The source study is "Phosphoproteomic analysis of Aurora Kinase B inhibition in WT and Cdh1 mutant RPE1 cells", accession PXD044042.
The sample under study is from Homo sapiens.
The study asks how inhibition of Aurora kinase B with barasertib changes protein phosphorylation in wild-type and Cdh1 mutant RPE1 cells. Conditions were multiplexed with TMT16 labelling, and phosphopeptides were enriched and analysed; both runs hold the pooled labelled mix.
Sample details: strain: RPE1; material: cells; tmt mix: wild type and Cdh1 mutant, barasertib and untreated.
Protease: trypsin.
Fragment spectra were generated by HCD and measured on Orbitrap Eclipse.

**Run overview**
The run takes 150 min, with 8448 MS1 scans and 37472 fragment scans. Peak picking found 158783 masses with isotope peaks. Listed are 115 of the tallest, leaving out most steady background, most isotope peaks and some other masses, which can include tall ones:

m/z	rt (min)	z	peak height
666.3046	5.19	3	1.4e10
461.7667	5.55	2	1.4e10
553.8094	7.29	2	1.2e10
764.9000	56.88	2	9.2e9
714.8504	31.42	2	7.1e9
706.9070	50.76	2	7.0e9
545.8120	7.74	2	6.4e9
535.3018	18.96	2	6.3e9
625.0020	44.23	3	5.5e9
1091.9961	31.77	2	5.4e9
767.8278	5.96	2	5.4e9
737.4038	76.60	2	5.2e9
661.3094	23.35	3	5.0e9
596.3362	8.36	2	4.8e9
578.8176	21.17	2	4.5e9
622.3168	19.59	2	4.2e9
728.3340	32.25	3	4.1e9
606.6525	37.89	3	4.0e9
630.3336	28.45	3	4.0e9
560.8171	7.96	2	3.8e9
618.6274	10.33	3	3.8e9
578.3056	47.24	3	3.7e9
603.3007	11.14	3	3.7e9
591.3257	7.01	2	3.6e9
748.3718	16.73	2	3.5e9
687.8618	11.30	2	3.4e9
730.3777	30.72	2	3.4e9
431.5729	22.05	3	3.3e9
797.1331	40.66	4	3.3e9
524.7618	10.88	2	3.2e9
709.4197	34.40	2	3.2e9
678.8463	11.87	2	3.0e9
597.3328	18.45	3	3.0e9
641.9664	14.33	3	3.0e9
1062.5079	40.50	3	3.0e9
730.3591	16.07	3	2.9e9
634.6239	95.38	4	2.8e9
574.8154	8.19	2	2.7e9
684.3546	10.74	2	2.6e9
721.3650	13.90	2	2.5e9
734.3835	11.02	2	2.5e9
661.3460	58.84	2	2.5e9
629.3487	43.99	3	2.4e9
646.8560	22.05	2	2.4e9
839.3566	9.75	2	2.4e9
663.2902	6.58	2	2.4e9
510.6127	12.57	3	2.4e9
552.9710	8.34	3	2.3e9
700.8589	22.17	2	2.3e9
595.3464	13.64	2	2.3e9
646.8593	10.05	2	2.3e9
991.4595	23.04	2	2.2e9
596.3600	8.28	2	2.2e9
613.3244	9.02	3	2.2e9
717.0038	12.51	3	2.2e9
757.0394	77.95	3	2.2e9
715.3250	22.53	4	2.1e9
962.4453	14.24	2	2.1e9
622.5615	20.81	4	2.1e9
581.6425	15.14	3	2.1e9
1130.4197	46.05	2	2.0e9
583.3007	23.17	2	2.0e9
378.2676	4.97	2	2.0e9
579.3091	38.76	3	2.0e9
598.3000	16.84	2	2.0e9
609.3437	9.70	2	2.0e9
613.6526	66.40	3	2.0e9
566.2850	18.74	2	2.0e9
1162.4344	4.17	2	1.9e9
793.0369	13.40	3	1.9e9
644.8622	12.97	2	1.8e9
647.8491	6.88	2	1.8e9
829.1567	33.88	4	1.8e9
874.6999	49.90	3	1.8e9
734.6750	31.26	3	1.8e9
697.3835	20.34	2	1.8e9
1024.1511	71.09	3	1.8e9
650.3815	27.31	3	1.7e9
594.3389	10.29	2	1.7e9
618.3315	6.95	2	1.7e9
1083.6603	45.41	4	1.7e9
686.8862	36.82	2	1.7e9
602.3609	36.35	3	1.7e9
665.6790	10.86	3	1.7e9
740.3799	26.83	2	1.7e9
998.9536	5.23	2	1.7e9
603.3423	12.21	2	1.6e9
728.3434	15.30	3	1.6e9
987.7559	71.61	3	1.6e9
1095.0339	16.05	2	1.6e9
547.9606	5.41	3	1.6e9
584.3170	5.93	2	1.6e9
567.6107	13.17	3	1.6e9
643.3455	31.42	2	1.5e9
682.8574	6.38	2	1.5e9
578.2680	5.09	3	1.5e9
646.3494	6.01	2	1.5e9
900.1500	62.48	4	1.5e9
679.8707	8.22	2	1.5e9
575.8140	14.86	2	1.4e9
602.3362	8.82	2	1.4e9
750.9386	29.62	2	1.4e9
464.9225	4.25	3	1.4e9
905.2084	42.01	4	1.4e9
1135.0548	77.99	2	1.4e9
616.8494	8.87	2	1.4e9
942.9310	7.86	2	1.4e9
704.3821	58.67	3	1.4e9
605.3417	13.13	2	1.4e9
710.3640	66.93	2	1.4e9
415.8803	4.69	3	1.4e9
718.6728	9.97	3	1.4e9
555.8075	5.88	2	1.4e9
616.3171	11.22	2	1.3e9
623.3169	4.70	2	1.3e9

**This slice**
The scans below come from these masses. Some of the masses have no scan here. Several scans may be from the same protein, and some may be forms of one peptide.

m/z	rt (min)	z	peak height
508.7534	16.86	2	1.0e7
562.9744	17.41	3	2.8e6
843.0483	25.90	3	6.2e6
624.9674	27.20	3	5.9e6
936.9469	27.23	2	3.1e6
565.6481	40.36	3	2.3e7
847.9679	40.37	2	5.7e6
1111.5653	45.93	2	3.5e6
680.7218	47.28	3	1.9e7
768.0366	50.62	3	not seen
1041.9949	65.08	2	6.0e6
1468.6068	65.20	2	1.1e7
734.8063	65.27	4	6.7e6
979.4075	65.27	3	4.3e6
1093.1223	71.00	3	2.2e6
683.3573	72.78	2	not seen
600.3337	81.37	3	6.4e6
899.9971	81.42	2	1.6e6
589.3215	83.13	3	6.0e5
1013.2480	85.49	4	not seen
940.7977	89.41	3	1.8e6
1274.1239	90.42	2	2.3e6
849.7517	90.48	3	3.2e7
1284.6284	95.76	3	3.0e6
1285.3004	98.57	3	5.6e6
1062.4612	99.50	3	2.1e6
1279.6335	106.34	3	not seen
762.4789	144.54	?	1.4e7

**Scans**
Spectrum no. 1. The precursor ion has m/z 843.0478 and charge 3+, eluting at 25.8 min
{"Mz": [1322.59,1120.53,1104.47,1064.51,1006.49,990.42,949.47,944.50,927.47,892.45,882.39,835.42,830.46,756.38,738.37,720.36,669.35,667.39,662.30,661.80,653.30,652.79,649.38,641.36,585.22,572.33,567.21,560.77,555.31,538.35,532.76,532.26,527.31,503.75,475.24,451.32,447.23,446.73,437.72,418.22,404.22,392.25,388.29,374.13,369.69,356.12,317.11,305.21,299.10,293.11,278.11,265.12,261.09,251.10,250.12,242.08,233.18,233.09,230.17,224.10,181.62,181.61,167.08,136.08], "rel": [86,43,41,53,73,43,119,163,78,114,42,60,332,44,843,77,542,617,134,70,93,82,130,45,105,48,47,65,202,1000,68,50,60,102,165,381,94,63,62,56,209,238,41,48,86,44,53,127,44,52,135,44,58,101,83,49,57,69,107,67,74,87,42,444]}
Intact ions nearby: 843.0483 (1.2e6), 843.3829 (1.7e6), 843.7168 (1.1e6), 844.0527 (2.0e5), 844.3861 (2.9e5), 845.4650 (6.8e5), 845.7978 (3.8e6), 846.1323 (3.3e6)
Sequence: (+304.21)-TMNPGGSGGARC(+57.02)S(+79.97)LS(+79.97)AEVRR, probability 0.55 / another sequence or form, probability 0.45
Ion assignments: cleaved tag = 305.21 | y_7-18^2+ = 446.73 | y_7-18 = 892.45 | b_7 = 949.47 | b_8 = 1006.49

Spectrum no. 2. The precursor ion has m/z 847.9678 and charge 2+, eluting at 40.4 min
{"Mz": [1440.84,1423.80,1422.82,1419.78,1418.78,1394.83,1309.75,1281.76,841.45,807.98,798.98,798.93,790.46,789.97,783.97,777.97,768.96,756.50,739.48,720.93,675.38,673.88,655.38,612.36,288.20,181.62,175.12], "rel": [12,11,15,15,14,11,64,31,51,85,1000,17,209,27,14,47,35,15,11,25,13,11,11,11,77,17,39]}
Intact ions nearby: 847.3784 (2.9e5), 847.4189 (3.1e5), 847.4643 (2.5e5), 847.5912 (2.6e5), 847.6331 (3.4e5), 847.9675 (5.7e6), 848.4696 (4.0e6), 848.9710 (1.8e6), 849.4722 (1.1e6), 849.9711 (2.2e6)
Sequence: (+304.21)-S(+79.97)LLRPGQAAELR, probability 0.90
Ion assignments: y_1 = 175.12 | y_2 = 288.20 | y_11^2+ = 612.36 | b_10-98^2+ = 655.38 | b_4-98 = 756.50 | parent-98^2+ = 798.98 | y_8 = 841.45 | b_10-98 = 1309.75 | b_11-98 = 1422.82

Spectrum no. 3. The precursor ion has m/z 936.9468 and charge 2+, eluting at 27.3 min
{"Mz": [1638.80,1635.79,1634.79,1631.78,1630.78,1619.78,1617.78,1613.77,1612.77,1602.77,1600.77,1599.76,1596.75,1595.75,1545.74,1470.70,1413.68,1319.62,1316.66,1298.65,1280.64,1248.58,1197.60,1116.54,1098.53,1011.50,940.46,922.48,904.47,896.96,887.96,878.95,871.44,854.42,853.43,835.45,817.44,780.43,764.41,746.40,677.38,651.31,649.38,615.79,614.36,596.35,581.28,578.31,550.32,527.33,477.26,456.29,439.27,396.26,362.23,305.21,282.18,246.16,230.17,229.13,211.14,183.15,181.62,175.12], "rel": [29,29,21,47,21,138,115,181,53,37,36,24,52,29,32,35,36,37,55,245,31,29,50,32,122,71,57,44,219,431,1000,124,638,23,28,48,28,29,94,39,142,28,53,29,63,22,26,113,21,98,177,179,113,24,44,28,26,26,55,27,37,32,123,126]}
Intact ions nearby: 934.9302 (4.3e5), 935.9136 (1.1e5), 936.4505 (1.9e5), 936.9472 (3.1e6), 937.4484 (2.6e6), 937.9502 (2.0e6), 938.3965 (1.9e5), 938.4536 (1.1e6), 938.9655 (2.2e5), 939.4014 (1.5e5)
Sequence: (+304.21)-GDTVSAS(+79.97)PC(+57.02)SAPLAR, probability 0.99
Ion assignments: y_1 = 175.12 | int. PL-28 = 183.15 | int. PL = 211.14 | y_2-17 = 229.13 | y_2 = 246.16 | int. APL = 282.18 | cleaved tag = 305.21 | b_1 = 362.23 | y_4-17 = 439.27 | y_4 = 456.29 | b_2 = 477.26 | y_5 = 527.33 | a_3 = 550.32 | b_3 = 578.31 | y_6-18 = 596.35 | y_6 = 614.36 | a_4 = 649.38 | b_4 = 677.38 | b_5-18 = 746.40 | b_5 = 764.41 | b_6-18 = 817.44 | b_6 = 835.45 | y_8-18 = 853.43 | y_8-17 = 854.42 | y_8 = 871.44 | parent-98^2+ = 887.96 | b_7-98 = 904.47 | y_9-98 = 940.46 | y_10-98 = 1011.50 | y_11-98 = 1098.53 | y_12-98 = 1197.60 | b_10-98 = 1248.58 | y_13-98 = 1298.65 | b_11-98 = 1319.62 | y_14-98 = 1413.68

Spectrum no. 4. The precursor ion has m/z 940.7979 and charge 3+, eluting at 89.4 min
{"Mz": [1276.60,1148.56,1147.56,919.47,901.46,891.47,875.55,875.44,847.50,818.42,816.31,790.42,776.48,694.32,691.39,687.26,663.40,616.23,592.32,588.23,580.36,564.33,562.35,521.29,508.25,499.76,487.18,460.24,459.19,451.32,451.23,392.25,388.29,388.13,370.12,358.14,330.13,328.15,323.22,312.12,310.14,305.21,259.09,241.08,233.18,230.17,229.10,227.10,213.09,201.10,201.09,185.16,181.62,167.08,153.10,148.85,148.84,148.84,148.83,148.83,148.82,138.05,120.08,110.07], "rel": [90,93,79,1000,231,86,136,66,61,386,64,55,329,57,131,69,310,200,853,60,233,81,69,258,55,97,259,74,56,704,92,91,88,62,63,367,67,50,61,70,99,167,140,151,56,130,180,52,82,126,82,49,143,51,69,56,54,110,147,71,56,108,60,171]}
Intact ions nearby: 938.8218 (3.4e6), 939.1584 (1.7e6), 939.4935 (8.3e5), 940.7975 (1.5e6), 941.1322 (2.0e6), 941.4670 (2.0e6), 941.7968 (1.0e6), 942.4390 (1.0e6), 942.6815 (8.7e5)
Sequence: (+304.21)-SEAPETPMEEEAELVLT(+79.97)EK(+304.21), probability 0.99
Ion assignments: int. EA = 201.09 | int. PM-28 = 201.10 | int. PE = 227.10 | int. PM = 229.10 | int. EE-18 = 241.08 | int. EE = 259.09 | cleaved tag = 305.21 | int. PET-18 = 310.14 | int. EEA-18 = 312.12 | int. PET = 328.15 | int. EEA = 330.13 | int. PME = 358.14 | int. EEE-18 = 370.12 | int. EEE = 388.13 | b_1 = 392.25 | y_1 = 451.32 | int. ETPM = 459.19 | int. PMEE = 487.18 | b_2 = 521.29 | y_2-18 = 562.35 | a_3 = 564.33 | y_2 = 580.36 | b_3 = 592.32 | int. PMEEE = 616.23 | y_3-98 = 663.40 | int. PMEEEA = 687.26 | y_4-98 = 776.48 | a_5 = 790.42 | b_5 = 818.42 | y_5-98 = 875.55 | a_6 = 891.47 | b_6-18 = 901.46 | b_6 = 919.47 | b_8 = 1147.56 | b_8 isotope = 1148.56 | b_9 = 1276.60

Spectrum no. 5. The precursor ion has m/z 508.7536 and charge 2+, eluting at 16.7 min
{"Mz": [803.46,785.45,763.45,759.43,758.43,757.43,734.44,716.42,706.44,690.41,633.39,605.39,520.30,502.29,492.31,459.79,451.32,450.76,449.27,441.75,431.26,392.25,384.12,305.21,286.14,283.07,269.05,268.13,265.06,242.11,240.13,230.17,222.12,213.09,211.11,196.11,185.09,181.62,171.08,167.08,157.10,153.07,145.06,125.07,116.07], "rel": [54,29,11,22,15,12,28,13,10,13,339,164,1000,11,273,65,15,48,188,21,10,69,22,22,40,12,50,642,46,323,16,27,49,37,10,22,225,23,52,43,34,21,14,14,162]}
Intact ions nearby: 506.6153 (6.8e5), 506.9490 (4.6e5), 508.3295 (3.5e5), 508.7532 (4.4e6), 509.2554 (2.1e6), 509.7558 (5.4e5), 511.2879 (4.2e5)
Sequence: (+304.21)-SGAITS(+79.97)P, probability 0.99
Ion assignments: y_1 = 116.07 | y_2-98 = 185.09 | y_2-18 = 265.06 | int. TS(+79.97) = 269.05 | y_2 = 283.07 | y_3-98 = 286.14 | cleaved tag = 305.21 | y_3 = 384.12 | b_1 = 392.25 | b_2-18 = 431.26 | b_2 = 449.27 | a_3 = 492.31 | b_3-18 = 502.29 | b_3 = 520.30 | a_4 = 605.39 | b_4 = 633.39 | a_5 = 706.44 | b_5-18 = 716.42 | b_5 = 734.44 | b_6-98 = 803.46

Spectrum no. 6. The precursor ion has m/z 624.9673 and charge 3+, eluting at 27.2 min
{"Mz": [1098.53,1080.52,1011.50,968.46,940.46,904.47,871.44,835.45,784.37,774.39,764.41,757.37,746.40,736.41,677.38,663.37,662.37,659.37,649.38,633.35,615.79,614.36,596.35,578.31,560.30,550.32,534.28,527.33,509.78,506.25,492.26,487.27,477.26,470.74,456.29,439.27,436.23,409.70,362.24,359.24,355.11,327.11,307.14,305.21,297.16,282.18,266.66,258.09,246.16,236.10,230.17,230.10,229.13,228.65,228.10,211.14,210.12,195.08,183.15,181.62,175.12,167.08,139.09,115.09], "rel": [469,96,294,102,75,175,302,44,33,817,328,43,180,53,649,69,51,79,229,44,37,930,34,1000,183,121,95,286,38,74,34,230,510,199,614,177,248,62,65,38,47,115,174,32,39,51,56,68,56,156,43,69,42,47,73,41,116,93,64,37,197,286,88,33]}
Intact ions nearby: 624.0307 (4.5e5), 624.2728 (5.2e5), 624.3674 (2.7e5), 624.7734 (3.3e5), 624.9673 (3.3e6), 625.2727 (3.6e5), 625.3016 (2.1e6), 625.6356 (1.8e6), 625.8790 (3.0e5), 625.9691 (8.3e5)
The same neutral mass as scan 3, in a different charge state and at about the same time. The peaks in common include scan 3's b_5, b_6, y_1, y_2, y_4, y_5, y_6 and y_8.
Sequence: (+304.21)-GDTVSAS(+79.97)PC(+57.02)SAPLAR, probability 0.99
Ion assignments: y_1 = 175.12 | int. PL-28 = 183.15 | int. PL = 211.14 | y_4^2+ = 228.65 | y_2-17 = 229.13 | int. PC(+57.02)-28 = 230.10 | y_2 = 246.16 | int. PC(+57.02) = 258.09 | int. APL = 282.18 | cleaved tag = 305.21 | y_3 = 359.24 | b_1 = 362.24 | y_8^2+ = 436.23 | y_4-17 = 439.27 | y_4 = 456.29 | y_9-98^2+ = 470.74 | b_2 = 477.26 | y_10-98^2+ = 506.25 | y_5 = 527.33 | a_3 = 550.32 | b_3-18 = 560.30 | b_3 = 578.31 | y_6-18 = 596.35 | y_6 = 614.36 | a_4 = 649.38 | b_4-18 = 659.37 | b_4 = 677.38 | a_5 = 736.41 | b_5-18 = 746.40 | y_7-17 = 757.37 | b_5 = 764.41 | y_7 = 774.39 | b_6 = 835.45 | y_8 = 871.44 | b_7-98 = 904.47 | y_9-98 = 940.46 | y_10-98 = 1011.50 | y_11-98 = 1098.53

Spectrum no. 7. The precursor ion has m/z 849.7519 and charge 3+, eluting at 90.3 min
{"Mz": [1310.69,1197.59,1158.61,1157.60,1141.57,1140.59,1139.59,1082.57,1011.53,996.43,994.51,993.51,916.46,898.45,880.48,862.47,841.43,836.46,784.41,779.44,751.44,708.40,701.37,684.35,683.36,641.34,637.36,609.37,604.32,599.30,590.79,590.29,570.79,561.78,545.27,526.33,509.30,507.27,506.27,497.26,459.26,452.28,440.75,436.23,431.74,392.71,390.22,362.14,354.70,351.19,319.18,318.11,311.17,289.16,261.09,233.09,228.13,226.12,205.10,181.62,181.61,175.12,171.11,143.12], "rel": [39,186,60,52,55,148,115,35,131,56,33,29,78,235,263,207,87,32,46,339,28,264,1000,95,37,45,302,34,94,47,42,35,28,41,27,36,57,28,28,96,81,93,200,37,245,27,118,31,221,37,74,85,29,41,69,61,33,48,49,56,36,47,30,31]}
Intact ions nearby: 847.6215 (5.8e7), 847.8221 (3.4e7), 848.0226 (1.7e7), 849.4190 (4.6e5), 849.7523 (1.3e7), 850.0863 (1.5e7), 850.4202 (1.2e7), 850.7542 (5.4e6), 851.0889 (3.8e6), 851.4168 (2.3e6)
Sequence: (+304.21)-FGQAATMEGIGAIGGT(+79.97)PPAFNR, probability 0.99
Ion assignments: int. GI-28 = 143.12 | int. GI = 171.11 | y_1 = 175.12 | int. TM-28 = 205.10 | int. GIG = 228.13 | int. TM = 233.09 | int. ME = 261.09 | y_2 = 289.16 | int. MEG = 318.11 | y_6^2+ = 351.19 | int. TME = 362.14 | y_7-98^2+ = 392.71 | y_3 = 436.23 | b_1 = 452.28 | y_10-98^2+ = 506.27 | y_4 = 507.27 | b_2 = 509.30 | y_5 = 604.32 | a_3 = 609.37 | b_3 = 637.36 | y_6-17 = 684.35 | y_6 = 701.37 | b_4 = 708.40 | a_5 = 751.44 | b_5 = 779.44 | y_7-98 = 784.41 | y_8-98 = 841.43 | b_6-18 = 862.47 | b_6 = 880.48 | y_9-98 = 898.45 | b_7-18 = 993.51 | b_7-18 isotope = 994.51 | y_9 = 996.43 | b_7 = 1011.53 | y_11-98 = 1082.57 | y_12-98 = 1139.59 | b_9 = 1197.59

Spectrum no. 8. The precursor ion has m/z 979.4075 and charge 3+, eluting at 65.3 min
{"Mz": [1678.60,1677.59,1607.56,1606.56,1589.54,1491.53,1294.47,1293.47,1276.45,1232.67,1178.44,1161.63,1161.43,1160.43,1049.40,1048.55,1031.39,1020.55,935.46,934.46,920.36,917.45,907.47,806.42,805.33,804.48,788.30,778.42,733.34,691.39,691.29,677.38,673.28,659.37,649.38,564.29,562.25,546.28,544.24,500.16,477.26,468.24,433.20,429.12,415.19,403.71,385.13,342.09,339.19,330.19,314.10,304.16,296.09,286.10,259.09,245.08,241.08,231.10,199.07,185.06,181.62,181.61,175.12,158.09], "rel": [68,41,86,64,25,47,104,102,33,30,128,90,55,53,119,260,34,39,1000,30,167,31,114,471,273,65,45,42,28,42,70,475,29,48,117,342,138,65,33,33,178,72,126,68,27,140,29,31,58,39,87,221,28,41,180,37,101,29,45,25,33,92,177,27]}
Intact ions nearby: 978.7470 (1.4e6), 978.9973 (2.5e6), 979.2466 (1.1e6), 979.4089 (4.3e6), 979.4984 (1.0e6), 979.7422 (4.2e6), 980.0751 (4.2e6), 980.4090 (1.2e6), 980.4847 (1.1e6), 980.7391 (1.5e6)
Sequence: (+304.21)-GDSIEEILADS(+79.97)EDEEDNEEEER, probability 0.99
Ion assignments: y_1-17 = 158.09 | y_1 = 175.12 | int. EE-28 = 231.10 | int. EE-18 = 241.08 | int. ED = 245.08 | int. EE = 259.09 | y_2 = 304.16 | y_3-18 = 415.19 | y_3 = 433.20 | b_2 = 477.26 | y_4-18 = 544.24 | b_3-18 = 546.28 | y_4 = 562.25 | b_3 = 564.29 | a_4 = 649.38 | b_4-18 = 659.37 | y_5-18 = 673.28 | b_4 = 677.38 | y_5 = 691.29 | a_5 = 778.42 | y_6-17 = 788.30 | y_6 = 805.33 | b_5 = 806.42 | a_6 = 907.47 | b_6-18 = 917.45 | y_7 = 920.36 | b_6 = 935.46 | a_7 = 1020.55 | y_8-18 = 1031.39 | b_7 = 1048.55 | y_8 = 1049.40 | y_9-18 = 1160.43 | y_9-18 isotope = 1161.43 | b_8 = 1161.63 | y_9 = 1178.44 | b_9 = 1232.67 | y_10-17 = 1276.45 | y_10 = 1293.47 | y_10 isotope = 1294.47 | y_12-98 = 1491.53 | y_13-98 = 1606.56 | y_13-98 isotope = 1607.56 | y_14-98 = 1677.59 | y_14-98 isotope = 1678.60

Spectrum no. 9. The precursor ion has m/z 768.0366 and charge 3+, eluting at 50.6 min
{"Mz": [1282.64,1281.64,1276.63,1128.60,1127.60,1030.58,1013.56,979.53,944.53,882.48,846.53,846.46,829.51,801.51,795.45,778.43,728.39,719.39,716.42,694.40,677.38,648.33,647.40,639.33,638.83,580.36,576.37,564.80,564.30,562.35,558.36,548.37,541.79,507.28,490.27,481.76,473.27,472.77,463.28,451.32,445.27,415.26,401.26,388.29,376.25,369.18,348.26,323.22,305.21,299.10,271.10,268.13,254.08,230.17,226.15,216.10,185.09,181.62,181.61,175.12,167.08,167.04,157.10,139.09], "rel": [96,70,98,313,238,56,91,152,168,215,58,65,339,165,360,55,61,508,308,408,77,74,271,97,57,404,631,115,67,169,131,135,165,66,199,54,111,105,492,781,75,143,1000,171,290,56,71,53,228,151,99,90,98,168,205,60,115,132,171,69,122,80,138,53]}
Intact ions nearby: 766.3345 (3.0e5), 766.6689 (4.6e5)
Sequence: (+304.21)-ASLAS(+79.97)LDS(+79.97)NPSTNEK(+304.21), probability 0.99
Ion assignments: int. PS-28 = 157.10 | int. PS-18 = 167.08 | int. PS = 185.09 | int. TN = 216.10 | cleaved tag = 305.21 | a_1 = 348.26 | b_1 = 376.25 | b_2-18 = 445.27 | y_1 = 451.32 | b_2 = 463.28 | y_6-17^2+ = 481.76 | y_6^2+ = 490.27 | a_3 = 548.37 | b_3-18 = 558.36 | y_2-18 = 562.35 | b_3 = 576.37 | y_2 = 580.36 | b_4 = 647.40 | y_3-17 = 677.38 | y_3 = 694.40 | b_5-98 = 716.42 | y_4-17 = 778.43 | y_4 = 795.45 | b_6-98 = 829.51 | y_5 = 882.48 | b_7-98 = 944.53 | y_6 = 979.53

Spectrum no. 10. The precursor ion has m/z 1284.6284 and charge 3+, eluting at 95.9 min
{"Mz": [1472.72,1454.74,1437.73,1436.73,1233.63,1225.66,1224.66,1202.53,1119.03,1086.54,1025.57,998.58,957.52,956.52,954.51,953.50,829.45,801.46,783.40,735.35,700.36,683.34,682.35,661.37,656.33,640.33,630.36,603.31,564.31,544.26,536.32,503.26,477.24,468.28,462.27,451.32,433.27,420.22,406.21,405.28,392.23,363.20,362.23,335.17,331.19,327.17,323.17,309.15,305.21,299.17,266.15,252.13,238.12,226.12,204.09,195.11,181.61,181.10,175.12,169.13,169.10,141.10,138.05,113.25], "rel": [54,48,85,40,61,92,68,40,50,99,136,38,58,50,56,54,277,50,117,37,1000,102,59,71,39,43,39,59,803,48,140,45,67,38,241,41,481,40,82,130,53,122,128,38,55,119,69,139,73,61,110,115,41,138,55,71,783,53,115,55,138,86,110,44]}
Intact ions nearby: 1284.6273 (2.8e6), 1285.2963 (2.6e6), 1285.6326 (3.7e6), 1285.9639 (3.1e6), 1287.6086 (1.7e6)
Sequence: (+304.21)-GAMPPAPVPAGTPAPPGPATM(+15.99)MPDGTLGLT(+79.97)PPTTER, probability 0.85 / another sequence or form, probability 0.15
Ion assignments: int. PA-28 = 141.10 | int. PA = 169.10 | y_1 = 175.12 | int. PP = 195.11 | int. PAG = 226.12 | int. PPG = 252.13 | int. PPA = 266.15 | cleaved tag = 305.21 | int. APPG = 323.17 | int. PAGT = 327.17 | b_1 = 362.23 | int. PPAP = 363.20 | a_2 = 405.28 | int. PAPPG = 420.22 | b_2 = 433.27 | int. PPAPV = 462.27 | a_3 = 536.32 | b_3 = 564.31 | y_5 = 603.31 | b_4 = 661.37 | y_6-18 = 682.35 | y_6-17 = 683.34 | y_6 = 700.36 | y_7-98 = 783.40 | a_6 = 801.46 | b_6 = 829.45 | y_9-98 = 953.50 | y_9-98 isotope = 954.51 | b_8 = 1025.57 | y_12-98 = 1224.66 | y_12-98 isotope = 1225.66 | y_14-98 = 1436.73

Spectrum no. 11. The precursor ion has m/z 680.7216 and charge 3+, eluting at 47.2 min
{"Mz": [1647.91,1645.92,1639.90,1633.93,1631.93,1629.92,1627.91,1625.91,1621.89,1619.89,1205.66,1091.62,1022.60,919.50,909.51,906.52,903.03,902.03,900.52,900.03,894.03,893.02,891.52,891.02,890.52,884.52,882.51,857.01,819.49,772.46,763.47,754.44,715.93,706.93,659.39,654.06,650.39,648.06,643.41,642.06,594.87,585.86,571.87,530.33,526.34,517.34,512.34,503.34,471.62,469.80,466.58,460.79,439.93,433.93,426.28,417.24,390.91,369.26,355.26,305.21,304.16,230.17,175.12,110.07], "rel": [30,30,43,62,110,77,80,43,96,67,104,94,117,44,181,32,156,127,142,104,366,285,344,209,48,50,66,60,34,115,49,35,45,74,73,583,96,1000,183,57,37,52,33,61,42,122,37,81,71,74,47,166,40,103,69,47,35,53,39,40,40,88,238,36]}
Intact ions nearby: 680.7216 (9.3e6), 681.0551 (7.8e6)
Sequence: (+304.21)-K(+304.21)NS(+79.97)IHELLLER, probability 0.99
Ion assignments: H immonium = 110.07 | y_1 = 175.12 | y_2 = 304.16 | cleaved tag = 305.21 | b_1^2+ = 369.26 | y_3 = 417.24 | b_2^2+ = 426.28 | b_3-98^2+ = 460.79 | b_4-98^2+ = 517.34 | y_4 = 530.33 | b_5-98^2+ = 585.86 | y_5 = 643.41 | parent-98^3+ = 648.06 | b_6-98^2+ = 650.39 | b_7-98^2+ = 706.93 | y_6-18 = 754.44 | b_8-98^2+ = 763.47 | y_6 = 772.46 | y_7 = 909.51 | y_8 = 1022.60 | y_9-98 = 1091.62 | y_10-98 = 1205.66

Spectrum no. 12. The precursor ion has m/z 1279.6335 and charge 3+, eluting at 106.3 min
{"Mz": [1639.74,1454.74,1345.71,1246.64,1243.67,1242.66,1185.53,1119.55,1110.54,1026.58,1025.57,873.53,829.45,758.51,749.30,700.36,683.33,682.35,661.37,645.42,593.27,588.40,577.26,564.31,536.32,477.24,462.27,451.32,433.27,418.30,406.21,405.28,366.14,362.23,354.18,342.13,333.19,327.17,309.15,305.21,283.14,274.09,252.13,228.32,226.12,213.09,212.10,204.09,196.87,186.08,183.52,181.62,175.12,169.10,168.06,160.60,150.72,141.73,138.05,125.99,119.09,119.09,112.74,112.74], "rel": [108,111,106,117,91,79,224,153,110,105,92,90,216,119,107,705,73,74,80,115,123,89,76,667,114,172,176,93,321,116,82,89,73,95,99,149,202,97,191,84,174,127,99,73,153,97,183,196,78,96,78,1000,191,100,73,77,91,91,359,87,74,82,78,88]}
Sequence: (+304.21)-GAMPPAPVPAGT(+79.97)PAPPGPATMMPDGTLGLTPPTTER as its M+1 isotope, probability 0.75 / (+304.21)-GAMPPAPVPAGTPAPPGPAT(+79.97)MMPDGTLGLTPPTTER as its M+1 isotope, probability 0.15
The doubt is over which residue is modified.
Ion assignments (top candidate): y_1 = 175.12 | int. PAG = 226.12 | int. PPG = 252.13 | cleaved tag = 305.21 | int. GPAT = 327.17 | b_1 = 362.23 | a_2 = 405.28 | b_2 = 433.27 | int. PPAPV = 462.27 | a_3 = 536.32 | b_3 = 564.31 | b_4 = 661.37 | y_6-18 = 682.35 | y_6-17 = 683.33 | y_6 = 700.36 | b_6 = 829.45 | b_8 = 1025.57 | b_8 isotope = 1026.58 | y_22-17^2+ = 1110.54 | y_12 = 1242.66 | y_12 isotope = 1243.67 | parent-98^3+ = 1246.64 | y_14 = 1454.74
Likely also present: (+304.21)-LGLGIDEDEVAAEEPNAAVPDEIPPLEGDEDASR (3+, m/z 1279.62): y_3 = 333.19 | y_5 = 577.26 | b_3 = 588.40 | b_4 = 645.42 | y_7 = 749.30 | b_5 = 758.51 | b_6 = 873.53 | y_11 = 1185.53 | b_10 = 1345.71 | y_15 = 1639.74

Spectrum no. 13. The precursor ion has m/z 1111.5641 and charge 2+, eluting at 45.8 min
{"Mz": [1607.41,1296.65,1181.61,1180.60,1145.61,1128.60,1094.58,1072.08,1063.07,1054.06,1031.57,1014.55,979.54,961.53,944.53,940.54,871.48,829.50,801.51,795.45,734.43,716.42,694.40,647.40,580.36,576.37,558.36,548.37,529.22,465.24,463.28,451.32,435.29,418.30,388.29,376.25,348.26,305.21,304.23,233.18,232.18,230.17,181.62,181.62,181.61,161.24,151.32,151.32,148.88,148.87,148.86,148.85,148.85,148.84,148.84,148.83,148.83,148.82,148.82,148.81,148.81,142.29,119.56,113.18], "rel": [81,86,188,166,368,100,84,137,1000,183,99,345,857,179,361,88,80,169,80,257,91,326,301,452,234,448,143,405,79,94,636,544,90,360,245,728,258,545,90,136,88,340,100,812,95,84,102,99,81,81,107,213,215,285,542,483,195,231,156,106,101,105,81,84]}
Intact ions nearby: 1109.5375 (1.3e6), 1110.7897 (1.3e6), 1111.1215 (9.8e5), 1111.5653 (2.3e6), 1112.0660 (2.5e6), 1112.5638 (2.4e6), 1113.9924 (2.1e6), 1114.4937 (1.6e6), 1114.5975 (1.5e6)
Compared with scan 9, this peptide measures about 79.97 Da lighter. Recurring here: scan 9's b_2, b_3, b_4, y_1, y_2, y_3, y_4 and y_6.
Sequence: (+304.21)-ASLAS(+79.97)LDSNPSTNEK(+304.21), probability 0.95
Ion assignments: cleaved tag = 305.21 | a_1 = 348.26 | b_1 = 376.25 | a_2 = 435.29 | y_1 = 451.32 | b_2 = 463.28 | int. PSTNE = 529.22 | a_3 = 548.37 | b_3-18 = 558.36 | b_3 = 576.37 | y_2 = 580.36 | b_4 = 647.40 | y_3 = 694.40 | b_5-98 = 716.42 | y_4 = 795.45 | b_6-98 = 829.50 | b_7-98 = 944.53 | y_6-18 = 961.53 | y_6 = 979.54 | b_8-98 = 1031.57 | b_9-98 = 1145.61 | y_8 = 1180.60 | y_8 isotope = 1181.61

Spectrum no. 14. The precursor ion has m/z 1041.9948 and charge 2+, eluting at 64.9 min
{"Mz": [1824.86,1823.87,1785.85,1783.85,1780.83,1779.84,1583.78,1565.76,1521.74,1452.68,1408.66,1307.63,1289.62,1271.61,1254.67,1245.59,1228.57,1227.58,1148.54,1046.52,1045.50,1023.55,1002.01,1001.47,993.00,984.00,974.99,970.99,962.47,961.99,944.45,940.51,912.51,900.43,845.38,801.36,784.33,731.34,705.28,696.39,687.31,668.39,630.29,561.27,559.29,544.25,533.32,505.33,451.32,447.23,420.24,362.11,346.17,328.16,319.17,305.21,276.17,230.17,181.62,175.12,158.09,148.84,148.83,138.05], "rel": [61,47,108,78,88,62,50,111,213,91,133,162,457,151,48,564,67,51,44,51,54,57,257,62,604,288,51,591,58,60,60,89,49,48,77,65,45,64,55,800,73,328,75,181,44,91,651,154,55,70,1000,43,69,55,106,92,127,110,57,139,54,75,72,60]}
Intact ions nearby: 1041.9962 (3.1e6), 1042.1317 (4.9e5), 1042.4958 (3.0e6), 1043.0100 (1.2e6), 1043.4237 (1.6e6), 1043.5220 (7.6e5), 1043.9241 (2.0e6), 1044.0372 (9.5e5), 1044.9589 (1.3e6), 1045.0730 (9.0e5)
Sequence: (+304.21)-DLYPFTVNTS(+79.97)NQGSR, probability 0.98
Ion assignments: y_1-17 = 158.09 | y_1 = 175.12 | cleaved tag = 305.21 | y_3 = 319.17 | int. PFT-18 = 328.16 | int. PFT = 346.17 | b_1 = 420.24 | y_4 = 447.23 | a_2 = 505.33 | b_2 = 533.32 | y_5-17 = 544.25 | int. PFTVN = 559.29 | y_5 = 561.27 | y_6-98 = 630.29 | a_3 = 668.39 | b_3 = 696.39 | y_7-98 = 731.34 | y_8-98 = 845.38 | a_5 = 912.51 | b_5 = 940.51 | y_9-98 = 944.45 | parent-98^2+ = 993.00 | b_6-18 = 1023.55 | y_10-98 = 1045.50 | b_8 = 1254.67 | y_12-98 = 1289.62 | y_13-98 = 1452.68 | y_14-98 = 1565.76

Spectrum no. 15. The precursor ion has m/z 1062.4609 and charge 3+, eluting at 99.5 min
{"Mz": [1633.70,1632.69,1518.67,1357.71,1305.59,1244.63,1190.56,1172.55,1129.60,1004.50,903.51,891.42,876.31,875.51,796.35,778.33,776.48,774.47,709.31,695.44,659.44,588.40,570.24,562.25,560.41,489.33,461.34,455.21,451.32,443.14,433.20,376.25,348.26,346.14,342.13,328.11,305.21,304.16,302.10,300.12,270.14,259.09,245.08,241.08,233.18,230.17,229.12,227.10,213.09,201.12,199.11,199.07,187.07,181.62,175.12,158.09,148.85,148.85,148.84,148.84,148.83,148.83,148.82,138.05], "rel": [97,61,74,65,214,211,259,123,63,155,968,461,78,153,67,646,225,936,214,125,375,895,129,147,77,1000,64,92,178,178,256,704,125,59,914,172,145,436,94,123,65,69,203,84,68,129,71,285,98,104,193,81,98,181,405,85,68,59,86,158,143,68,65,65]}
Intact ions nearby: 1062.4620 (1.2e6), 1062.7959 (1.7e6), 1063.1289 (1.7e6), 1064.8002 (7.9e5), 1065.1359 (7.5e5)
Sequence: (+304.21)-ALVADEPEDLDT(+79.97)EDEGLIS(+79.97)FEEER, probability 0.99
Ion assignments: y_1-17 = 158.09 | y_1 = 175.12 | int. AD = 187.07 | int. EP-28 = 199.11 | int. DL-28 = 201.12 | int. EP = 227.10 | int. DL = 229.12 | int. EE-18 = 241.08 | int. DE = 245.08 | int. EE = 259.09 | int. DEG = 302.10 | y_2 = 304.16 | cleaved tag = 305.21 | int. DEP = 342.13 | a_1 = 348.26 | b_1 = 376.25 | y_3 = 433.20 | int. PEDL = 455.21 | a_2 = 461.34 | b_2 = 489.33 | a_3 = 560.41 | y_4 = 562.25 | int. PEDLD = 570.24 | b_3 = 588.40 | b_4 = 659.44 | y_5 = 709.31 | b_5 = 774.47 | y_6-98 = 778.33 | a_6 = 875.51 | y_6 = 876.31 | y_7-98 = 891.42 | b_6 = 903.51 | y_8-98 = 1004.50 | b_8 = 1129.60 | y_10-98 = 1190.56 | b_9 = 1244.63 | y_11-98 = 1305.59 | b_10 = 1357.71

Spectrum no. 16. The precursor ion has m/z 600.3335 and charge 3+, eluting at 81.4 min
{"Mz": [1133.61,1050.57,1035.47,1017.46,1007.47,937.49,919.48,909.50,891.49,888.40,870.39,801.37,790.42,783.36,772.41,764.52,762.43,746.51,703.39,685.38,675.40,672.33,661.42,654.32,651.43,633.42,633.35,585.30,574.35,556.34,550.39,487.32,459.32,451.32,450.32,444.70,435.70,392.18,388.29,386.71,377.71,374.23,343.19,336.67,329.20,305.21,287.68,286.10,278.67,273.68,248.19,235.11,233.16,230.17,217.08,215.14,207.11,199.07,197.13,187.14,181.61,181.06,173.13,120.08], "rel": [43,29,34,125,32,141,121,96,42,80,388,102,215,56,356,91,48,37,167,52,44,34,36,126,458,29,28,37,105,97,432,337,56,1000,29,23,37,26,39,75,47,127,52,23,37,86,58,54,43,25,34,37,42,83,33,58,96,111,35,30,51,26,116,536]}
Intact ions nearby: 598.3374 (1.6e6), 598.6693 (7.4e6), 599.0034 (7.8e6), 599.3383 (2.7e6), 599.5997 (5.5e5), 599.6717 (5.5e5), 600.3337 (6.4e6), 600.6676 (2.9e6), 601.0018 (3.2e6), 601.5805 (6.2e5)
Sequence: (+304.21)-S(+79.97)ISESFLTVK(+304.21), probability 0.99
Ion assignments: F immonium = 120.08 | int. LT-28 = 187.14 | int. LT-18 = 197.13 | int. SE-18 = 199.07 | int. SF-28 = 207.11 | int. LT = 215.14 | int. SE = 217.08 | int. SF = 235.11 | cleaved tag = 305.21 | y_1 = 451.32 | b_2-98 = 487.32 | y_2 = 550.39 | b_3-98 = 574.35 | b_2 = 585.30 | y_3-18 = 633.42 | y_3 = 651.43 | b_3-18 = 654.32 | b_3 = 672.33 | b_4-98 = 703.39 | y_4-18 = 746.51 | y_4 = 764.52 | b_4-18 = 783.36 | b_5-98 = 790.42 | b_4 = 801.37 | b_5-18 = 870.39 | b_5 = 888.40 | b_6-98 = 937.49 | a_6 = 1007.47 | b_6-18 = 1017.46 | b_6 = 1035.47 | b_7-98 = 1050.57

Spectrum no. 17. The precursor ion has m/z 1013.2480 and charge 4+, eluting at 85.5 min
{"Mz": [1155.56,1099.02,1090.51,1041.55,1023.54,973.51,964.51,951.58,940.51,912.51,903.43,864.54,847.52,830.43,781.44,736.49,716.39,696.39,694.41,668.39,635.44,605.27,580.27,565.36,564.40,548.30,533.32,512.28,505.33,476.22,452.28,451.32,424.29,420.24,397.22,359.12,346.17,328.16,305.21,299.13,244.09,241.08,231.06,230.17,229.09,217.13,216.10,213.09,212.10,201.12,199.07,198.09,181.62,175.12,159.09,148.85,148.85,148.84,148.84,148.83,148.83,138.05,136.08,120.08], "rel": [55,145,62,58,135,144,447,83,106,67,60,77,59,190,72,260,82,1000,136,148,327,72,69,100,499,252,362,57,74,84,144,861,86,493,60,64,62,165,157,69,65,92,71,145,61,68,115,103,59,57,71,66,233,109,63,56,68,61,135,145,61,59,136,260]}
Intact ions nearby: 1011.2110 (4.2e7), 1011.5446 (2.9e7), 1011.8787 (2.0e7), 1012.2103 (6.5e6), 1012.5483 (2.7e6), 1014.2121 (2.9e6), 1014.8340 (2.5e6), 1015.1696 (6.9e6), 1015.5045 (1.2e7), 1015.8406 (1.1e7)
Sequence: (+304.21)-DLYPFTVNTS(+79.97)NQGSRDDLSTNGGFQSQTAIK(+304.21), probability 0.30 / (+304.21)-DLYPFTVNTSNQGS(+79.97)RDDLSTNGGFQSQTAIK(+304.21), probability 0.25 / (+304.21)-DLYPFTVNT(+79.97)SNQGSRDDLSTNGGFQSQTAIK(+304.21), probability 0.20 / (+304.21)-DLYPFT(+79.97)VNTSNQGSRDDLSTNGGFQSQTAIK(+304.21), probability 0.10
The doubt is over which residue is modified.
Ion assignments (top candidate): F immonium = 120.08 | Y immonium = 136.08 | int. NT-18 = 198.09 | int. TV = 201.12 | int. NT = 216.10 | int. NGG = 229.09 | int. DD = 231.06 | cleaved tag = 305.21 | int. PFT-18 = 328.16 | int. PFT = 346.17 | b_1 = 420.24 | y_1 = 451.32 | a_2 = 505.33 | b_2 = 533.32 | y_2 = 564.40 | y_3 = 635.44 | a_3 = 668.39 | b_3 = 696.39 | y_4 = 736.49 | y_5-17 = 847.52 | y_5 = 864.54 | a_5 = 912.51 | b_5 = 940.51 | y_6 = 951.58 | b_6-18 = 1023.54 | b_6 = 1041.55 | b_17-98^2+ = 1099.02 | b_18-98^2+ = 1155.56

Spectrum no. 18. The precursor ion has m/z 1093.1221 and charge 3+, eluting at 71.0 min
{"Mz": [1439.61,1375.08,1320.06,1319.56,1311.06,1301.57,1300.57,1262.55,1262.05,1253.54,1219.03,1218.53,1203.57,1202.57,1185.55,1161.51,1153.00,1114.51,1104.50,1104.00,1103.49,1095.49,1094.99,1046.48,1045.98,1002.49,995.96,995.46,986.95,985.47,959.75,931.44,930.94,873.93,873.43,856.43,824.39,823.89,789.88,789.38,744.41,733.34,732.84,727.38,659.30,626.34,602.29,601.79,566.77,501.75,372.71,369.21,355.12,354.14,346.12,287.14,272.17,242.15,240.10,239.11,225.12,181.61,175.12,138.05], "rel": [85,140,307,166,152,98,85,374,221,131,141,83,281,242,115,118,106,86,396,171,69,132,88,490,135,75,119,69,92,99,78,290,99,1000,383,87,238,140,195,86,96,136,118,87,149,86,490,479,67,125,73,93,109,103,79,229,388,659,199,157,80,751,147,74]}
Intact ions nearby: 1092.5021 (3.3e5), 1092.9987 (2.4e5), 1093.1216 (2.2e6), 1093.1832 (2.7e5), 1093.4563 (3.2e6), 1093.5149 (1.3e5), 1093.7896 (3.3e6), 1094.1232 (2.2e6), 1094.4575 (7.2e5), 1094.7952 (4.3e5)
Sequence: (+42.01)-MLQQDSNDDTEDVS(+79.97)LFDAEEETTNRPR, probability 0.99
Ion assignments: y_1 = 175.12 | y_2 = 272.17 | b_2 = 287.14 | int. DTE = 346.12 | y_6^2+ = 372.71 | y_8^2+ = 501.75 | y_10^2+ = 601.79 | y_10^2+ isotope = 602.29 | y_5-17 = 626.34 | y_11^2+ = 659.30 | y_6-17 = 727.38 | y_12^2+ = 732.84 | y_12^2+ isotope = 733.34 | y_6 = 744.41 | y_13^2+ = 789.38 | y_14-98^2+ = 823.89 | y_14-98^2+ isotope = 824.39 | y_7-17 = 856.43 | y_15-98^2+ = 873.43 | y_16-98^2+ = 930.94 | y_8-17 = 985.47 | y_17-98^2+ = 995.46 | y_17-98^2+ isotope = 995.96 | y_8 = 1002.49 | y_18-98^2+ = 1045.98 | y_19-98^2+ = 1103.49 | y_19-98^2+ isotope = 1104.00 | y_19-98^2+ 2nd isotope = 1104.50 | y_9-17 = 1114.51 | y_10-17 = 1185.55 | y_10 = 1202.57 | y_10 isotope = 1203.57 | y_11-17 = 1300.57 | y_11-17 isotope = 1301.57

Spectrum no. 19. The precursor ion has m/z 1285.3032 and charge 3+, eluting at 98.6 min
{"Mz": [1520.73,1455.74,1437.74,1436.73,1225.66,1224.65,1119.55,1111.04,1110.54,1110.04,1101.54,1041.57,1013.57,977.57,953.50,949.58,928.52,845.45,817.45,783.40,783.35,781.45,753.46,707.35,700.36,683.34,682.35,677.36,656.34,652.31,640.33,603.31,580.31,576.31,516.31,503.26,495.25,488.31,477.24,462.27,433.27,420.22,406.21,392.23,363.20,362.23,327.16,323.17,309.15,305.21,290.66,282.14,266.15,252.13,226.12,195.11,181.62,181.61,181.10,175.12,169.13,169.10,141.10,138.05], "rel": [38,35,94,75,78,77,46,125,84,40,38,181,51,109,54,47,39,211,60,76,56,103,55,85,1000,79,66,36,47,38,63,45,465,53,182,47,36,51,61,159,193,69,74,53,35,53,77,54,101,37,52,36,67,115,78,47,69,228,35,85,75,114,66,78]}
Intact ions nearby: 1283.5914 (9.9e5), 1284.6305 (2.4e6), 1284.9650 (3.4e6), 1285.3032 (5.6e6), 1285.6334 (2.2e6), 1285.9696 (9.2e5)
Sequence: (+304.21)-GAM(+15.99)PPAPVPAGTPAPPGPATMMPDGTLGLT(+79.97)PPTTER as its M+2 isotope, probability 0.90
Ion assignments: int. PA-28 = 141.10 | int. PA = 169.10 | y_1 = 175.12 | int. PP = 195.11 | int. PAG = 226.12 | int. PPG = 252.13 | int. PPA = 266.15 | cleaved tag = 305.21 | int. APPG = 323.17 | int. PAGT = 327.16 | b_1 = 362.23 | int. PPAP = 363.20 | int. PAPPG = 420.22 | b_2 = 433.27 | int. PPAPV = 462.27 | int. PAGTPA = 495.25 | b_3-64 = 516.31 | b_3 = 580.31 | y_5 = 603.31 | b_4 = 677.36 | y_6-18 = 682.35 | y_6-17 = 683.34 | y_6 = 700.36 | b_6-64 = 781.45 | y_7-98 = 783.40 | a_6 = 817.45 | b_6 = 845.45 | y_9-98 = 953.50 | b_8-64 = 977.57 | a_8 = 1013.57 | b_8 = 1041.57 | y_22-98^2+ = 1110.04 | y_22-98^2+ isotope = 1110.54 | y_22-98^2+ 2nd isotope = 1111.04 | y_12-98 = 1224.65 | y_12-98 isotope = 1225.66 | y_14-98 = 1436.73 | y_14-98 isotope = 1437.74

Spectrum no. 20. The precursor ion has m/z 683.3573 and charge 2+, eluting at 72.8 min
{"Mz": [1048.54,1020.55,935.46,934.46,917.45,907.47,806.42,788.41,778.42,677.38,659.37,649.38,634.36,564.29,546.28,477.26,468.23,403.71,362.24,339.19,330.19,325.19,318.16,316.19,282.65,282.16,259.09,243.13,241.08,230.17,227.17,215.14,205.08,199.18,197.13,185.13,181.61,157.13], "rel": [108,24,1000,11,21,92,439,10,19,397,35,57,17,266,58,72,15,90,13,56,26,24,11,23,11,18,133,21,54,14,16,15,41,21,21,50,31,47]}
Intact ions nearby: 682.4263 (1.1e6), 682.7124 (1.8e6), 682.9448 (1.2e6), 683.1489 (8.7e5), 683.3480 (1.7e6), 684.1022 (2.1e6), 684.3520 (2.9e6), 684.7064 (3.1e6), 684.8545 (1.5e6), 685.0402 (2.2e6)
Relative to scan 8, the neutral mass is about 1570.50 Da lighter. Recurring here: that scan's b_2, b_3, b_4, b_5, b_6 and b_7.
Sequence: (+304.21)-GDSIEEILAD, probability 0.99
Ion assignments: int. LA-28 = 157.13 | int. LA = 185.13 | int. IL-28 = 199.18 | y_2 = 205.08 | int. IE-28 = 215.14 | int. IL = 227.17 | int. EE-18 = 241.08 | int. IE = 243.13 | int. EE = 259.09 | y_3 = 318.16 | b_1 = 362.24 | b_2 = 477.26 | b_3-18 = 546.28 | b_3 = 564.29 | a_4 = 649.38 | b_4-18 = 659.37 | b_4 = 677.38 | a_5 = 778.42 | b_5-18 = 788.41 | b_5 = 806.42 | a_6 = 907.47 | b_6-18 = 917.45 | b_6 = 935.46 | a_7 = 1020.55 | b_7 = 1048.54

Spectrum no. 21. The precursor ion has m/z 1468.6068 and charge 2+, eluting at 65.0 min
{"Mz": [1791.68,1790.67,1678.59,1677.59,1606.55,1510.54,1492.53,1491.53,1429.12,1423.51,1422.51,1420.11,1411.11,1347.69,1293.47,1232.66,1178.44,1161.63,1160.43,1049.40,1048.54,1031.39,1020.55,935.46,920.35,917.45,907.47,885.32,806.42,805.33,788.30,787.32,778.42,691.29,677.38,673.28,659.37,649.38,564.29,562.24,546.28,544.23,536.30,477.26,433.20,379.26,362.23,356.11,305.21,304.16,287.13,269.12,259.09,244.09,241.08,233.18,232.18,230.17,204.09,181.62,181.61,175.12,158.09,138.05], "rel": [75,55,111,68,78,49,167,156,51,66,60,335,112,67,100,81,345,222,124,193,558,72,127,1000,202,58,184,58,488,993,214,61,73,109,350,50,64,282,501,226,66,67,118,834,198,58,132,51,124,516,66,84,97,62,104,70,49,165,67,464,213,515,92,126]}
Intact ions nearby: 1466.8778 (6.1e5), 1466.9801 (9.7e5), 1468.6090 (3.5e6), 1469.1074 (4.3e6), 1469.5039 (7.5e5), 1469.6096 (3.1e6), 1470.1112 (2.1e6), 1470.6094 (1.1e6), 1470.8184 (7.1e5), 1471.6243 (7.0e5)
The same neutral mass as scan 8, in a different charge state and at about the same time. Recurring here: that scan's y_3, y_4, y_5, y_6, y_7, y_8, y_9 and y_10.
Sequence: (+304.21)-GDSIEEILADS(+79.97)EDEEDNEEEER, probability 0.99
Ion assignments: y_1-17 = 158.09 | y_1 = 175.12 | int. EE-18 = 241.08 | int. NE = 244.09 | int. EE = 259.09 | y_2-17 = 287.13 | y_2 = 304.16 | cleaved tag = 305.21 | b_1 = 362.23 | y_3 = 433.20 | b_2 = 477.26 | a_3 = 536.30 | y_4-18 = 544.23 | b_3-18 = 546.28 | y_4 = 562.24 | b_3 = 564.29 | a_4 = 649.38 | b_4-18 = 659.37 | y_5-18 = 673.28 | b_4 = 677.38 | y_5 = 691.29 | a_5 = 778.42 | y_6-18 = 787.32 | y_6-17 = 788.30 | y_6 = 805.33 | b_5 = 806.42 | a_6 = 907.47 | b_6-18 = 917.45 | y_7 = 920.35 | b_6 = 935.46 | a_7 = 1020.55 | y_8-18 = 1031.39 | b_7 = 1048.54 | y_8 = 1049.40 | y_9-18 = 1160.43 | b_8 = 1161.63 | y_9 = 1178.44 | b_9 = 1232.66 | y_10 = 1293.47 | b_10 = 1347.69 | y_11 = 1422.51 | y_11 isotope = 1423.51 | y_12-98 = 1491.53 | y_12-98 isotope = 1492.53 | y_13-98 = 1606.55 | y_14-98 = 1677.59 | y_14-98 isotope = 1678.59 | y_15-98 = 1790.67 | y_15-98 isotope = 1791.68

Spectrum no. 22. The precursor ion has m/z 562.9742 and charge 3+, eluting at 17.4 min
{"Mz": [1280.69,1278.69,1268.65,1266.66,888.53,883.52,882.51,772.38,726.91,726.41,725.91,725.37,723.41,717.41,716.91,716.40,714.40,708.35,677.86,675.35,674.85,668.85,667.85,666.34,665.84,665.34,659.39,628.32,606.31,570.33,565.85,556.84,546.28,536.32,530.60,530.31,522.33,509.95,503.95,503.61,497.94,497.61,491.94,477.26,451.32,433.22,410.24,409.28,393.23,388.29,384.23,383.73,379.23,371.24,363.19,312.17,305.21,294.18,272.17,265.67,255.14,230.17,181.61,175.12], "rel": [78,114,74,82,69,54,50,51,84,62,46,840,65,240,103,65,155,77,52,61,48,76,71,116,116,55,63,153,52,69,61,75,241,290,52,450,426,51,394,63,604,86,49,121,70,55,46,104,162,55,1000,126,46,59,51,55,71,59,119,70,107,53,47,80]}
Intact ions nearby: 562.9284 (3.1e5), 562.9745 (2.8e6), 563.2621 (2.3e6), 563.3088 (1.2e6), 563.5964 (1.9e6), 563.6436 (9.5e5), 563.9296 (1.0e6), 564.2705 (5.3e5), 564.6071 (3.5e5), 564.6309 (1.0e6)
Sequence: (+304.21)-GDS(+79.97)PELK(+304.21)PR, probability 0.99
Ion assignments: y_1 = 175.12 | y_2-17 = 255.14 | y_2 = 272.17 | cleaved tag = 305.21 | y_4^2+ = 409.28 | b_2 = 477.26 | y_6^2+ = 522.33 | parent-98^3+ = 530.31 | b_3-98 = 546.28 | y_7-98^2+ = 556.84 | b_7-98^2+ = 659.39 | b_5-98 = 772.38

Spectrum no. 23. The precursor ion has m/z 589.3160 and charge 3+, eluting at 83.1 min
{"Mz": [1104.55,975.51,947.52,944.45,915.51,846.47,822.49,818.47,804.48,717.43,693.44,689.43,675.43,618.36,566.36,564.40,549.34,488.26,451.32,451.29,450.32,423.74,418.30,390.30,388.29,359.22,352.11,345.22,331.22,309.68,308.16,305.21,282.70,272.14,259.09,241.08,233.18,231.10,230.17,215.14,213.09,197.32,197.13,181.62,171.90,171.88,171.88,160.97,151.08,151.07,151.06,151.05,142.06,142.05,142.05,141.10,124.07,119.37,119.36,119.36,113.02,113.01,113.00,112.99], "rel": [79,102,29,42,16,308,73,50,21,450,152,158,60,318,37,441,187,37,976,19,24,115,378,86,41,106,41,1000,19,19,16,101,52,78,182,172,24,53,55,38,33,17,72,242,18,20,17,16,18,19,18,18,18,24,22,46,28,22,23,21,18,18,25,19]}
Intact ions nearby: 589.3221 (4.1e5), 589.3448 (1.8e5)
Sequence: (+304.21)-LMS(+79.97)VEEELK(+304.21), probability 0.99
Ion assignments: int. EE-28 = 231.10 | int. EE-18 = 241.08 | int. EE = 259.09 | y_2^2+ = 282.70 | cleaved tag = 305.21 | a_1 = 390.30 | b_1 = 418.30 | y_1 = 451.32 | b_2 = 549.34 | y_2 = 564.40 | b_3-98 = 618.36 | y_3-18 = 675.43 | y_3 = 693.44 | b_4-98 = 717.43 | y_4-18 = 804.48 | y_4 = 822.49 | b_5-98 = 846.47 | b_5 = 944.45 | b_6-98 = 975.51 | b_7-98 = 1104.55

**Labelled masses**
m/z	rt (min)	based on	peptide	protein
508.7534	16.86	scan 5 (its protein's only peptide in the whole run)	(+304.21)-SGAITS(+79.97)P	FAM76A (rests on one peptide)
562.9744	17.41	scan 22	(+304.21)-GDS(+79.97)PELK(+304.21)PR	DAB2IP
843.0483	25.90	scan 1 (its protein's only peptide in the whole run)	(+304.21)-TMNPGGSGGARC(+57.02)S(+79.97)LS(+79.97)AEVRR (uncertain)	C2orf69, if the peptide is right (rests on one peptide)
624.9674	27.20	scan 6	(+304.21)-GDTVSAS(+79.97)PC(+57.02)SAPLAR	SKIC2
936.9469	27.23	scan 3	(+304.21)-GDTVSAS(+79.97)PC(+57.02)SAPLAR	SKIC2
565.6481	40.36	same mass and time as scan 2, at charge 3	(+304.21)-S(+79.97)LLRPGQAAELR	DOCK10
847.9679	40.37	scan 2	(+304.21)-S(+79.97)LLRPGQAAELR	DOCK10
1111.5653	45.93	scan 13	(+304.21)-ASLAS(+79.97)LDSNPSTNEK(+304.21)	DOCK10
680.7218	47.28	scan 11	(+304.21)-K(+304.21)NS(+79.97)IHELLLER	SSH2
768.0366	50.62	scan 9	(+304.21)-ASLAS(+79.97)LDS(+79.97)NPSTNEK(+304.21)	DOCK10
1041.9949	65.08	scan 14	(+304.21)-DLYPFTVNTS(+79.97)NQGSR	DOCK10
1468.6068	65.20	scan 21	(+304.21)-GDSIEEILADS(+79.97)EDEEDNEEEER	RRP12
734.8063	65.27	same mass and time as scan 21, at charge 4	(+304.21)-GDSIEEILADS(+79.97)EDEEDNEEEER	RRP12
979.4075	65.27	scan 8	(+304.21)-GDSIEEILADS(+79.97)EDEEDNEEEER	RRP12
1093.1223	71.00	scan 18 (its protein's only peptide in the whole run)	(+42.01)-MLQQDSNDDTEDVS(+79.97)LFDAEEETTNRPR	TVP23B (or a close relative) (rests on one peptide)
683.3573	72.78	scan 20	(+304.21)-GDSIEEILAD	RRP12
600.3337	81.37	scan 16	(+304.21)-S(+79.97)ISESFLTVK(+304.21)	SSH2
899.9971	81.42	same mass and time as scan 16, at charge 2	(+304.21)-S(+79.97)ISESFLTVK(+304.21)	SSH2
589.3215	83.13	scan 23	(+304.21)-LMS(+79.97)VEEELK(+304.21)	DAB2IP
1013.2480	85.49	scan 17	(+304.21)-DLYPFTVNTS(+79.97)NQGSRDDLSTNGGFQSQTAIK(+304.21) (site uncertain)	DOCK10
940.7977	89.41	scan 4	(+304.21)-SEAPETPMEEEAELVLT(+79.97)EK(+304.21)	RRP12
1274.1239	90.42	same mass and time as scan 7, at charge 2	(+304.21)-FGQAATMEGIGAIGGT(+79.97)PPAFNR	NONO
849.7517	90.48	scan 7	(+304.21)-FGQAATMEGIGAIGGT(+79.97)PPAFNR	NONO
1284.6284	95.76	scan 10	(+304.21)-GAMPPAPVPAGTPAPPGPATM(+15.99)MPDGTLGLT(+79.97)PPTTER	NONO
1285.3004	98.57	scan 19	(+304.21)-GAM(+15.99)PPAPVPAGTPAPPGPATMMPDGTLGLT(+79.97)PPTTER as its M+2 isotope	NONO
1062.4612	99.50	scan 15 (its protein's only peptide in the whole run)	(+304.21)-ALVADEPEDLDT(+79.97)EDEGLIS(+79.97)FEEER	ABCA2 (rests on one peptide)
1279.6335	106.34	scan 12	(+304.21)-GAMPPAPVPAGT(+79.97)PAPPGPATMMPDGTLGLTPPTTER as its M+1 isotope (site uncertain)	NONO
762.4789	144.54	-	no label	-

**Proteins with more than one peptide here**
- Scans 2, 9, 13, 14 and 17: 4 peptides of Dedicator of cytokinesis protein 10 (DOCK10, Q96BY6). These scans cover residues 12-23, 1223-1253 and 1288-1302 of its 2186 residues.
- Scans 4, 8, 20 and 21: 3 peptides of RRP12-like protein (RRP12, Q5JTH9). These scans cover residues 72-90 and 1070-1091 of its 1297 residues.
- Scans 7, 10, 12 and 19: 2 peptides of Non-POU domain-containing octamer-binding protein (NONO, Q15233). These scans cover residues 399-456 of its 471 residues.
- Scans 11 and 16: 2 peptides of Protein phosphatase Slingshot homolog 2 (SSH2, Q76I76). These scans cover residues 36-45 and 782-792 of its 1423 residues.
- Scans 22 and 23: 2 peptides of Disabled homolog 2-interacting protein (DAB2IP, Q5VWQ8). These scans cover residues 976-984 and 1106-1114 of its 1189 residues.